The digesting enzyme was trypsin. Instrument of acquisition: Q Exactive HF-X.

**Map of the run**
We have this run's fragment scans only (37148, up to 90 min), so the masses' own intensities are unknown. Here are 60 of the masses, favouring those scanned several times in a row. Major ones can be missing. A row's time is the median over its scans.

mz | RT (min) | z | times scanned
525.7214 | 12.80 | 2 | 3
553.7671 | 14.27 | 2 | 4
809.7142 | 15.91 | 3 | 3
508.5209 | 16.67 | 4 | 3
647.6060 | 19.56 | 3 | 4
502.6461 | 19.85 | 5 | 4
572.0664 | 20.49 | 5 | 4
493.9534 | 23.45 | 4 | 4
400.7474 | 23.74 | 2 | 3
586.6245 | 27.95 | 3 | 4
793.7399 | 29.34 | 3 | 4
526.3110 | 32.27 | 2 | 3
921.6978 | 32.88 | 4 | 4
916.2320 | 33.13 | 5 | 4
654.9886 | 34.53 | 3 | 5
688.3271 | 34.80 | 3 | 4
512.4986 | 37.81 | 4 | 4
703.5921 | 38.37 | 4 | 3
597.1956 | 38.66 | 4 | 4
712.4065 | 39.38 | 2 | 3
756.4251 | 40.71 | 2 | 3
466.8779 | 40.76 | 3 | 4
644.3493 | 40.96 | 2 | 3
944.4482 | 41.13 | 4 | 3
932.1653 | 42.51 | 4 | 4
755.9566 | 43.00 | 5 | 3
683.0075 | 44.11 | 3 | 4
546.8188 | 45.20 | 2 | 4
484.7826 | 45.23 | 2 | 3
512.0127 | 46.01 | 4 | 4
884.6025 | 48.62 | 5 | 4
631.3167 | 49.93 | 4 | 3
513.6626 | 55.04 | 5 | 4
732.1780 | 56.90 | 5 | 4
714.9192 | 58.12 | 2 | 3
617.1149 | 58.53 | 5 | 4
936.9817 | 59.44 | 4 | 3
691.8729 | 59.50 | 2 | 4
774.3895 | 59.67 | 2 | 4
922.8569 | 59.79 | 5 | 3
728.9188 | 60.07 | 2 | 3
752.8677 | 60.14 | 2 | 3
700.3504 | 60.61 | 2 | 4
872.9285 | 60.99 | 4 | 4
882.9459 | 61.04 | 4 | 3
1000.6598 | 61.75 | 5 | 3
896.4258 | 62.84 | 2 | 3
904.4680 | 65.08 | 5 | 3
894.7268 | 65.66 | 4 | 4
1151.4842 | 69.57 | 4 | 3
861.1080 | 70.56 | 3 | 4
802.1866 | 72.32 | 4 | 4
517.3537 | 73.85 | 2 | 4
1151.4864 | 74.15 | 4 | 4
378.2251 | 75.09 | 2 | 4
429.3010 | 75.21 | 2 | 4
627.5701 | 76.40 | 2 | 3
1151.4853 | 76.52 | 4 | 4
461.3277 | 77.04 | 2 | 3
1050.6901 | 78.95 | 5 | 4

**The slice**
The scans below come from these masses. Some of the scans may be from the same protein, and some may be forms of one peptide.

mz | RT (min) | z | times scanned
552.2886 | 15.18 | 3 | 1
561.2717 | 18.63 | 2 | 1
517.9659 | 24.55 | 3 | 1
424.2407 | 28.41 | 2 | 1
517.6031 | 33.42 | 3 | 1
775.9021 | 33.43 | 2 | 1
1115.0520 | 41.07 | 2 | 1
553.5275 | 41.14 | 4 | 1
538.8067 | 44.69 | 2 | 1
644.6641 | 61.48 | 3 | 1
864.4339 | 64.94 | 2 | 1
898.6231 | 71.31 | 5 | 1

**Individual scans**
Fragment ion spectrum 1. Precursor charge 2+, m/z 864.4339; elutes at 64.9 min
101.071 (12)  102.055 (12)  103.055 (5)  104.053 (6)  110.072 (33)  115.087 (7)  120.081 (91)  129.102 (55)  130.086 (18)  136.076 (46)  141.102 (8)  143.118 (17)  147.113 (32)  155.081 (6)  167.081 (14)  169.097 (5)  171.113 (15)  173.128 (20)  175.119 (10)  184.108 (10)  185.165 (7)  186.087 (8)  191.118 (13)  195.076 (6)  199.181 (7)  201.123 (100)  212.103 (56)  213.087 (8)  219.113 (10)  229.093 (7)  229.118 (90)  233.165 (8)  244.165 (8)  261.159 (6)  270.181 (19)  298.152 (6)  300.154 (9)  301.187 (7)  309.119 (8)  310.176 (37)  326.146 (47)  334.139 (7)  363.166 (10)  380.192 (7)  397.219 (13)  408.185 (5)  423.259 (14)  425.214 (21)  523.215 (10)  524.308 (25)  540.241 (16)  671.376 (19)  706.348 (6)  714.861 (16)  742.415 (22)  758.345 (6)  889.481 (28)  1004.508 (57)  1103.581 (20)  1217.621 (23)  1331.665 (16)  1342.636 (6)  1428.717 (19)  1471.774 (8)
Fragment annotation:
mz,ion
120.081,imm F
129.102,y1-H2O
130.086,y1-NH3
136.076,imm Y
141.102,internal AP-CO
147.113,y1
169.097,internal AP
184.108,internal PN-CO
191.118,internal FA-CO
201.123,a2
212.103,internal PN
219.113,internal FA
229.093,internal NN
229.118,b2
300.154,b3
310.176,y2
326.146,internal PNN
334.139,internal DFA
423.259,y3
425.214,internal PNNV
524.308,y4
540.241,internal PNNVD
671.376,y5
706.348,b7-H2O
714.861,y12^2+
742.415,y6
889.481,y7
1004.508,y8
1103.581,y9
1217.621,y10
1331.665,y11
1428.717,y12
Suggested sequence: DLAPNNVDFAFTLYK
ID confidence: 0.99

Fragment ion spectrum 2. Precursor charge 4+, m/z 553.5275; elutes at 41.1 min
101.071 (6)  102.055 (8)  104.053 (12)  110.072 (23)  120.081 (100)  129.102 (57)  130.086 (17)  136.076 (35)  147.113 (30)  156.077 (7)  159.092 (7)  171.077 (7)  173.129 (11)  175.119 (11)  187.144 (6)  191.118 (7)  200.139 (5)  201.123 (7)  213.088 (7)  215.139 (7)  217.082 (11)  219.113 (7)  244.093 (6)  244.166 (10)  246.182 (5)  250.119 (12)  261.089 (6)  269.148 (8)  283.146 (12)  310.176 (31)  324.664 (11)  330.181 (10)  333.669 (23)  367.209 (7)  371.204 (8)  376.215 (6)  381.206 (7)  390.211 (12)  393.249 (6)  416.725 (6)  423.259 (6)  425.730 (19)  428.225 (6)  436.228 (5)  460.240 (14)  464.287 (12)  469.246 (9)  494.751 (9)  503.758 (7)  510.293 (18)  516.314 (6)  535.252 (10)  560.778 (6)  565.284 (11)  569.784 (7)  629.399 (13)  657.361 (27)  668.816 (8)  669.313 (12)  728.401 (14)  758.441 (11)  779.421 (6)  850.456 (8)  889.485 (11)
Fragment annotation:
mz,ion
110.072,imm H
120.081,b2-NH3^2+
129.102,y1-H2O
130.086,y1-NH3
136.076,imm Y
147.113,y1
173.129,internal SL-CO
187.144,internal TL-CO
191.118,internal FA-CO
201.123,internal SL
215.139,internal TL
217.082,internal TD
219.113,internal FA
283.146,b5^2+
310.176,y2
324.664,b6-H2O^2+
333.669,b6^2+
371.204,b3
381.206,b7-H2O^2+
390.211,b7^2+
416.725,b8-H2O^2+
423.259,y3
425.730,b8^2+
428.225,b4
460.240,b9^2+
494.751,b10-H2O^2+
503.758,b10^2+
510.293,y4
560.778,b11^2+
565.284,b5
657.361,y5
668.816,b13^2+
669.313,b13^2+ iso1
728.401,y6
779.421,b7
850.456,b8
Suggested sequence: RVDGHTLAS[Dehydrated]SNTDFAFSLYK
ID confidence: 0.45
Lower-ranked matches: RVDGHTLASS[Dehydrated]NTDFAFSLYK (confidence 0.30); RVDGHTLASSNTD[Dehydrated]FAFSLYK (confidence 0.05); RVDGHTLASSNT[Dehydrated]DFAFSLYK (confidence 0.05)
The site of the modification is ambiguous.

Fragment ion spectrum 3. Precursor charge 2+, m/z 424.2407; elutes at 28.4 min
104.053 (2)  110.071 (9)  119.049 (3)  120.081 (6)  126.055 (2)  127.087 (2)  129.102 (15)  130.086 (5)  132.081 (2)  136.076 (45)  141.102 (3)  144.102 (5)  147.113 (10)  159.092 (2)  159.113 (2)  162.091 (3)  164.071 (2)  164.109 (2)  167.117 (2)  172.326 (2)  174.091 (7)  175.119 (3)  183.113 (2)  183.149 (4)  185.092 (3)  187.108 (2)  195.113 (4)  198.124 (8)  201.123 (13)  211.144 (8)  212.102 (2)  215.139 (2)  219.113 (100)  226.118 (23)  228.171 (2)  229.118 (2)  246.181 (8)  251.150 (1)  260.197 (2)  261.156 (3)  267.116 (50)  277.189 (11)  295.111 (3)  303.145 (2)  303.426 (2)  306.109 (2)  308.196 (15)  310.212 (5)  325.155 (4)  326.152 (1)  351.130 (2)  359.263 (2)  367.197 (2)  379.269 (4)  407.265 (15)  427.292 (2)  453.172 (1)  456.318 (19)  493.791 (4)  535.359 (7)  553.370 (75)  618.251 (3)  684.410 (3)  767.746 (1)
Fragment annotation:
mz,ion
104.053,imm M
129.102,y1-H2O
130.086,y1-NH3
136.076,imm Y
147.113,y1
167.117,internal PP-CO
183.149,internal PI-CO
195.113,internal PP
211.144,internal PI
228.171,y2-H2O
246.181,y2
267.116,a2
277.189,y5^2+
295.111,b2
308.196,internal PPI
310.212,internal PIV
326.152,internal MPP
359.263,y3
407.265,internal PPIV
456.318,y4
553.370,y5
684.410,y6
Suggested sequence: YMPPIVK
ID confidence: 0.99

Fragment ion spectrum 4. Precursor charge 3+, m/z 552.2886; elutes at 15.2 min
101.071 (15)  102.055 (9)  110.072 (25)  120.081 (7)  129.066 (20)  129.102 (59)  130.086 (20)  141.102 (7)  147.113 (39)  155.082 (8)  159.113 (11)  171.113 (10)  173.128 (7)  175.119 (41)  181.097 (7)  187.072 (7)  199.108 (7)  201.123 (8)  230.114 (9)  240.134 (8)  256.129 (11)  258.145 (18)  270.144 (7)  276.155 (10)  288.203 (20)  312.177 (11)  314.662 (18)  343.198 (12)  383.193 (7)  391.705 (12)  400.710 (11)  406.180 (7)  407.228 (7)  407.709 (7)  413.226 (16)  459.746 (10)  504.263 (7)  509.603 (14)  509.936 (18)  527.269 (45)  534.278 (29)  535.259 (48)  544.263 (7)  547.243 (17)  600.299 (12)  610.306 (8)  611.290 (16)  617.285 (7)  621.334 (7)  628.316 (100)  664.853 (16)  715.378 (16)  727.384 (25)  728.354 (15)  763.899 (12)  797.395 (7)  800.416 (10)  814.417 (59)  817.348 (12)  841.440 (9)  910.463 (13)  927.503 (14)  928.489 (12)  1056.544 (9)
Fragment annotation:
mz,ion
101.071,a2
102.055,imm E
110.072,imm H
129.066,b2
155.082,internal GP
171.113,internal PT-CO
173.128,internal IS-CO
175.119,y1
181.097,internal PT-H2O
199.108,internal PT
201.123,internal IS
256.129,internal GPT
312.177,y2
314.662,y5^2+
407.709,y7^2+
413.226,y3
509.603,y13^3+
509.936,y13^3+ iso1
527.269,y4
600.299,internal PTSK[Carbamidomethyl]E
610.306,y5-H2O
611.290,y5-NH3
621.334,y10^2+
628.316,y5
664.853,y11^2+
715.378,y12^2+
727.384,y6
728.354,b7
763.899,y13^2+
797.395,y7-NH3
814.417,y7
841.440,b8
910.463,b9-H2O
927.503,y8
1056.544,y9
Suggested sequence: AGPTSK[Carbamidomethyl]EISVTNTHR
ID confidence: 0.90

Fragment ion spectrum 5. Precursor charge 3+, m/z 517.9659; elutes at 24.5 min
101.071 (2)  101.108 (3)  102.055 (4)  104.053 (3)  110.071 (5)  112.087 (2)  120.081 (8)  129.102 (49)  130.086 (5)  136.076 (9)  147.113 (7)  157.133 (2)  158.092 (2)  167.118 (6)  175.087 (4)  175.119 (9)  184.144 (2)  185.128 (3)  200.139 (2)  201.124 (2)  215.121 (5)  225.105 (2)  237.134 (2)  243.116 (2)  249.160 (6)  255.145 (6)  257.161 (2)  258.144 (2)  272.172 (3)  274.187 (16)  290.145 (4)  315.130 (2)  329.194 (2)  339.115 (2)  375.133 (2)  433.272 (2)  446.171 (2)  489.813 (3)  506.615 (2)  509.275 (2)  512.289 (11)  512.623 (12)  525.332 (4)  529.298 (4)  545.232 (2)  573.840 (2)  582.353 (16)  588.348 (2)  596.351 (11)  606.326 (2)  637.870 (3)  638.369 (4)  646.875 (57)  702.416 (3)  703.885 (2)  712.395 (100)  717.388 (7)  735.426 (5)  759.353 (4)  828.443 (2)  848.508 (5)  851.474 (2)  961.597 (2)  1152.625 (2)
Fragment annotation:
mz,ion
101.108,a1
102.055,imm E
104.053,imm M
112.087,imm R-NH3
157.133,internal AL-CO
158.092,y1-NH3
175.119,y1
185.128,internal AL
243.116,b2-NH3
255.145,y2-NH3
272.172,y2
315.130,internal ENA
375.133,internal MEN
433.272,y7^2+
446.171,internal MENA
489.813,y8^2+
512.289,precursor-NH3^3+
512.623,precursor-NH3^3+ iso1
525.332,y9^2+
573.840,y10-NH3^2+
582.353,y10^2+
596.351,y5
637.870,y11-H2O^2+
638.369,y11-H2O^2+ iso1
646.875,y11^2+
703.885,y12-NH3^2+
712.395,y12^2+
735.426,y6-NH3
848.508,y7-NH3
961.597,y8-NH3
Suggested sequence: KMENALIRPINPR
ID confidence: 0.99

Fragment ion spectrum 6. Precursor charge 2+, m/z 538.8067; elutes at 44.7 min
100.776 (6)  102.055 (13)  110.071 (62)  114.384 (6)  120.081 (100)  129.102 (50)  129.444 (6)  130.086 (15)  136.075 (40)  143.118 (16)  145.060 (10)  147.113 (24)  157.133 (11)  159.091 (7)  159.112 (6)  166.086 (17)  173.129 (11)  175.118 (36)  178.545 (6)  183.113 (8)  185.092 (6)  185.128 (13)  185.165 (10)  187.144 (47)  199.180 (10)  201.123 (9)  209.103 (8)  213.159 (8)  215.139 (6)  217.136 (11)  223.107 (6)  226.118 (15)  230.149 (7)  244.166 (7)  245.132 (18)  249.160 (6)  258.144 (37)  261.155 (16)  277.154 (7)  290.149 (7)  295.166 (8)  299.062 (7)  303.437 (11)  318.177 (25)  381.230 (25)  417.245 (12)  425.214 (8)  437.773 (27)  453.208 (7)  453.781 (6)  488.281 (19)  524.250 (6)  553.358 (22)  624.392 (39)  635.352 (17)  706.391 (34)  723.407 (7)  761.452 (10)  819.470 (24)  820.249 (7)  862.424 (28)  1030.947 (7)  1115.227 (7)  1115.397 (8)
Fragment annotation:
mz,ion
120.081,imm F
129.102,y1-H2O
130.086,y1-NH3
145.060,b2
147.113,y1
230.149,a3
258.144,b3
261.155,y2
290.149,internal AFA
318.177,y3
417.245,y4
488.281,y5
635.352,y6
706.391,y7
819.470,y8
Suggested sequence: SGILAFAVGNK
ID confidence: 0.99

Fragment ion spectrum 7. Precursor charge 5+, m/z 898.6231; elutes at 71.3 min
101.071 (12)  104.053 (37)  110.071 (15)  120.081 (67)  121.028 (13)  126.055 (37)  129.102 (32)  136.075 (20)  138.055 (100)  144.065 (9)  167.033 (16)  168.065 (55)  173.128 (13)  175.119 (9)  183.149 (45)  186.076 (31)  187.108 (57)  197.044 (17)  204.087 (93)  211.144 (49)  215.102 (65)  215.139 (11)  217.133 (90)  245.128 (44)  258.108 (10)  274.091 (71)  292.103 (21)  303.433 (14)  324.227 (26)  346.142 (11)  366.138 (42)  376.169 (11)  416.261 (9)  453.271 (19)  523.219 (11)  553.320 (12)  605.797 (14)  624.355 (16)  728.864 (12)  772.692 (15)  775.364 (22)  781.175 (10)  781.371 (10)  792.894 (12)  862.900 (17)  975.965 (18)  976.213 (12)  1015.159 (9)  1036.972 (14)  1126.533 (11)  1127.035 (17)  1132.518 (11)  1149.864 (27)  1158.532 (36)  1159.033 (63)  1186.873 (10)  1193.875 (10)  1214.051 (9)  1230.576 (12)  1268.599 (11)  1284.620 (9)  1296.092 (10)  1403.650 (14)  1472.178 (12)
Fragment annotation:
mz,ion
101.071,imm Q
104.053,imm M
110.071,imm H
120.081,imm F
136.075,imm Y
175.119,y1
187.108,a2
215.102,b2
324.227,internal PLL
346.142,b3
376.169,internal MPF
416.261,y3
453.271,internal PLLE
523.219,internal PFYD
553.320,y4
624.355,y5
772.692,y19^3+
775.364,y13^2+
1126.533,y19-CH4SO^2+
1127.035,b19-H2O^2+
1149.864,y28^3+
1158.532,y19^2+
1159.033,y19^2+ iso1
1214.051,y20-NH3^2+
1230.576,y30^3+
1284.620,y11
1296.092,y21^2+
Suggested sequence: N[Deamidated]VMPFPLLEPFNFHDVFQPFYDMIHQAQQAM[Oxidation]DAHLQR
ID confidence: 0.80
Lower-ranked matches: something unlisted (confidence 0.20)

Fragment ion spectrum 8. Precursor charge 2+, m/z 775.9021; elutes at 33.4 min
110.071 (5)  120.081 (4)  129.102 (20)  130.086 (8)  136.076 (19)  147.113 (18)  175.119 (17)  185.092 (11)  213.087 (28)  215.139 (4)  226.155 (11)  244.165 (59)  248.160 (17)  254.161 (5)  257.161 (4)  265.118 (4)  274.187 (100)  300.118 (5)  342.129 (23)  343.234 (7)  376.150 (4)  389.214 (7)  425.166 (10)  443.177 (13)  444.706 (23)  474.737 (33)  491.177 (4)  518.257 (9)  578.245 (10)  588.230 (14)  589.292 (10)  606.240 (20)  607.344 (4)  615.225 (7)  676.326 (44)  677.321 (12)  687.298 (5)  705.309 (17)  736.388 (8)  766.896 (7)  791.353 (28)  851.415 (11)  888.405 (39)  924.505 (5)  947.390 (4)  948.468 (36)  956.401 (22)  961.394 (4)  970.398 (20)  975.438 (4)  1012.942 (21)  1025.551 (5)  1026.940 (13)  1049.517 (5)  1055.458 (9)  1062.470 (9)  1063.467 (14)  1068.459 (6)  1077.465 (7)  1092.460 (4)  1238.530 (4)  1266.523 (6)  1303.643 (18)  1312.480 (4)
Fragment annotation:
mz,ion
129.102,y1-H2O
130.086,y1-NH3
136.076,imm Y
147.113,y1
248.160,y2
254.161,b2
766.896,precursor-H2O^2+
924.505,b8
1025.551,b9
1303.643,b11
Suggested sequence: RPWNVASLTYDTK
ID confidence: 0.90

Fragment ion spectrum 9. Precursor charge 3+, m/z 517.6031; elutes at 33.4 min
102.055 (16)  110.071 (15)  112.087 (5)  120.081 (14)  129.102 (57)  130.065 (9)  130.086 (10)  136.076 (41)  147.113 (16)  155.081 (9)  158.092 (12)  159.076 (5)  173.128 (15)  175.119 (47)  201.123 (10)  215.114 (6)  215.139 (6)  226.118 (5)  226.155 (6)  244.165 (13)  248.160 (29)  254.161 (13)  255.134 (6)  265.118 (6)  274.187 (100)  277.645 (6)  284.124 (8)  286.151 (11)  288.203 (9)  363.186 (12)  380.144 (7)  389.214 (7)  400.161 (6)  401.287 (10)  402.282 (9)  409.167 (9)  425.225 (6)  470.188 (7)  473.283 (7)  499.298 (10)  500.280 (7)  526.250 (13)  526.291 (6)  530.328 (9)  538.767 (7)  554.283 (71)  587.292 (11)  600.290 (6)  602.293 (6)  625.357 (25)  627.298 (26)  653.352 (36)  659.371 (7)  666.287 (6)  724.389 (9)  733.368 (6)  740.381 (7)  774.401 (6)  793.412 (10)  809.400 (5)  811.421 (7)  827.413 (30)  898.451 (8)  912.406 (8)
The same neutral mass as scan 8, in a different charge state and at about the same time. The peaks in common include that scan's b2, y1 and y2.
Fragment annotation:
mz,ion
112.087,imm R-NH3
129.102,y1-H2O
130.086,y1-NH3
136.076,imm Y
147.113,y1
248.160,y2
254.161,b2
277.645,b4^2+
363.186,y3
380.144,internal TYD
526.250,y4
526.291,a4
554.283,b4
625.357,a5
627.298,y5
653.352,b5
724.389,b6
740.381,y6
793.412,b7-H2O
809.400,y7-H2O
811.421,b7
827.413,y7
898.451,y8
Suggested sequence: RPWNVASLTYDTK
ID confidence: 0.99

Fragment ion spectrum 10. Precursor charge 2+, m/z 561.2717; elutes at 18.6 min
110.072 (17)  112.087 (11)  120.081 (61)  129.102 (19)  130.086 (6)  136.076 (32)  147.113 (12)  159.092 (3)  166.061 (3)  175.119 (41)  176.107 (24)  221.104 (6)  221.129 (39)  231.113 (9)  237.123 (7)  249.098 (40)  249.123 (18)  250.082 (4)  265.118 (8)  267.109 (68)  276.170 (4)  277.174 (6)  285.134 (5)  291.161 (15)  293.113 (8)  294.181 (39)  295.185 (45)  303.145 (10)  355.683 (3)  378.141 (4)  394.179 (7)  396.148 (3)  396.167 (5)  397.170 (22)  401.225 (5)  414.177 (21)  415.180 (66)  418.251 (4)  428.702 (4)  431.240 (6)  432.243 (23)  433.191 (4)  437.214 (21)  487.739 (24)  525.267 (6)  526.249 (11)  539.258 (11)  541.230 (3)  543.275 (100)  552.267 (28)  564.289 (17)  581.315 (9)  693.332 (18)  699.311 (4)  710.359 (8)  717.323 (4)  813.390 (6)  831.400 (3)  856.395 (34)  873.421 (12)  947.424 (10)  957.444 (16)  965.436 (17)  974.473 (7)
Fragment annotation:
mz,ion
112.087,imm R-NH3
120.081,imm F
136.076,imm Y
175.119,y1
221.129,a2
231.113,b2-H2O
237.123,internal TY-CO
249.123,b2
265.118,internal TY
291.161,y4^2+
293.113,internal YE
355.683,y5^2+
394.179,b3-H2O
401.225,y3-NH3
418.251,y3
428.702,y6-NH3^2+
437.214,y6^2+
487.739,y7^2+
541.230,b4
552.267,precursor-H2O^2+
564.289,y4-NH3
581.315,y4
693.332,y5-NH3
710.359,y5
856.395,y6-NH3
873.421,y6
947.424,b7
957.444,y7-NH3
974.473,y7
Suggested sequence: FTYEYSRR
ID confidence: 0.99

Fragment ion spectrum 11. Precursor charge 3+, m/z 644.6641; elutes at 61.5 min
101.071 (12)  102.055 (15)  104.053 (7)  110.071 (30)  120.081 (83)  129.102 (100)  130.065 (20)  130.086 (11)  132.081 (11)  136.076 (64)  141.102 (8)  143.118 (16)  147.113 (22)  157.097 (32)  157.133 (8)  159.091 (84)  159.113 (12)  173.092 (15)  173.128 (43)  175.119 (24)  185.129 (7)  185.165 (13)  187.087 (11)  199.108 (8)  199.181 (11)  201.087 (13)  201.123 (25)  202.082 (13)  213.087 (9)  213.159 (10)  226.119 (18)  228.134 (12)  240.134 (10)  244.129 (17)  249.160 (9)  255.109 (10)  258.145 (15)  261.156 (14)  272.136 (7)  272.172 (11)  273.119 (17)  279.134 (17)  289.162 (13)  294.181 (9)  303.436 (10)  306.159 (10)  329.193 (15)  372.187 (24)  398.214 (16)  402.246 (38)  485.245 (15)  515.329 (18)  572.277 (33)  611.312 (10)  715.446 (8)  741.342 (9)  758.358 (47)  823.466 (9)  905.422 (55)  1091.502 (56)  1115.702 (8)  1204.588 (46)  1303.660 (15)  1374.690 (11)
Fragment annotation:
mz,ion
110.071,imm H
120.081,imm F
129.102,a2
130.086,y1-NH3
147.113,y1
157.097,b2
159.091,imm W
173.128,internal SL-CO
185.165,internal VL-CO
201.123,internal SL
202.082,internal NS
213.159,internal VL
226.119,b3-H2O
228.134,internal LN
240.134,internal GSL-H2O
244.129,b3
255.109,internal NSA-H2O
258.145,internal GSL
261.156,y2
273.119,internal NSA
372.187,internal GSLN
398.214,y3
485.245,y4
572.277,y5
611.312,b7-H2O
758.358,y6
823.466,b9-H2O
905.422,y7
1091.502,y8
1204.588,y9
1303.660,y10
1374.690,y11
Suggested sequence: VGSLNSAVLWFWSSHNK
ID confidence: 0.99

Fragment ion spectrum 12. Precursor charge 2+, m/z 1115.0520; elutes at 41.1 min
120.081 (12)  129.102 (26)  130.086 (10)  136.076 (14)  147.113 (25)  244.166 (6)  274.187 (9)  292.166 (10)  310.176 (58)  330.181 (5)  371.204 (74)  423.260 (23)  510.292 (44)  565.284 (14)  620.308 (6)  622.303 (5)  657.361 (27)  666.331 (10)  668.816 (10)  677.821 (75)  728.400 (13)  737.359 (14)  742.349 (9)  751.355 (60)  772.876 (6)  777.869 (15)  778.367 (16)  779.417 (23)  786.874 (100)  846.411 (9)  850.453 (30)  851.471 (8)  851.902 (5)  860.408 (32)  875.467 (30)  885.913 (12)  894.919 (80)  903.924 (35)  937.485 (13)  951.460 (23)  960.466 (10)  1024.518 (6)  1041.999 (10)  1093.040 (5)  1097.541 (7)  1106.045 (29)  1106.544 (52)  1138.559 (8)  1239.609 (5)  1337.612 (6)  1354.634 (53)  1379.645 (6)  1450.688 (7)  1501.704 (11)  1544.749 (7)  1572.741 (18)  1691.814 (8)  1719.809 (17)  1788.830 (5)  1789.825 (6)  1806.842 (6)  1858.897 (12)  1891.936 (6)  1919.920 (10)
Fragment annotation:
mz,ion
120.081,imm F
129.102,y1-H2O
130.086,y1-NH3
136.076,imm Y
147.113,y1
292.166,y2-H2O
310.176,y2
371.204,b3
423.260,y3
510.292,y4
565.284,b5
620.308,b12^2+
657.361,y5
666.331,b6
668.816,b13-H2O^2+
677.821,b13^2+
728.400,y6
742.349,b14-H2O^2+
751.355,b14^2+
777.869,b15-H2O^2+
778.367,b15-NH3^2+
779.417,b7
786.874,b15^2+
850.453,b8
851.902,b16-NH3^2+
860.408,b16^2+
875.467,y7
894.919,b17-H2O^2+
903.924,b17^2+
937.485,b9
951.460,b18-H2O^2+
960.466,b18^2+
1024.518,b10
1041.999,b19^2+
1106.045,precursor-H2O^2+
1106.544,precursor-NH3^2+
1138.559,b11
1239.609,b12
1337.612,b13-NH3
1354.634,b13
1379.645,y12
1450.688,y13
1501.704,b14
1544.749,a15
1572.741,b15
1691.814,a16
1719.809,b16
1788.830,b17-H2O
1789.825,b17-NH3
1806.842,b17
1858.897,y17
1891.936,a18
1919.920,b18
Suggested sequence: RVDGHTLASSNTDFAFSLYK
ID confidence: 0.99

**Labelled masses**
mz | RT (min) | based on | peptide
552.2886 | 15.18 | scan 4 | AGPTSK[Carbamidomethyl]EISVTNTHR
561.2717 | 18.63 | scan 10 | FTYEYSRR
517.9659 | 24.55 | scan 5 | KMENALIRPINPR
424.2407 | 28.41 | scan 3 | YMPPIVK
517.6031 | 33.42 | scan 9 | RPWNVASLTYDTK
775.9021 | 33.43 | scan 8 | RPWNVASLTYDTK
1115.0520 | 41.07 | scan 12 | RVDGHTLASSNTDFAFSLYK
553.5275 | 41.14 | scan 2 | RVDGHTLAS[Dehydrated]SNTDFAFSLYK (site uncertain)
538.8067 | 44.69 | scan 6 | SGILAFAVGNK
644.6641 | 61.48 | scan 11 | VGSLNSAVLWFWSSHNK
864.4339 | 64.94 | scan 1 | DLAPNNVDFAFTLYK
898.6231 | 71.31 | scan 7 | N[Deamidated]VMPFPLLEPFNFHDVFQPFYDMIHQAQQAM[Oxidation]DAHLQR (uncertain)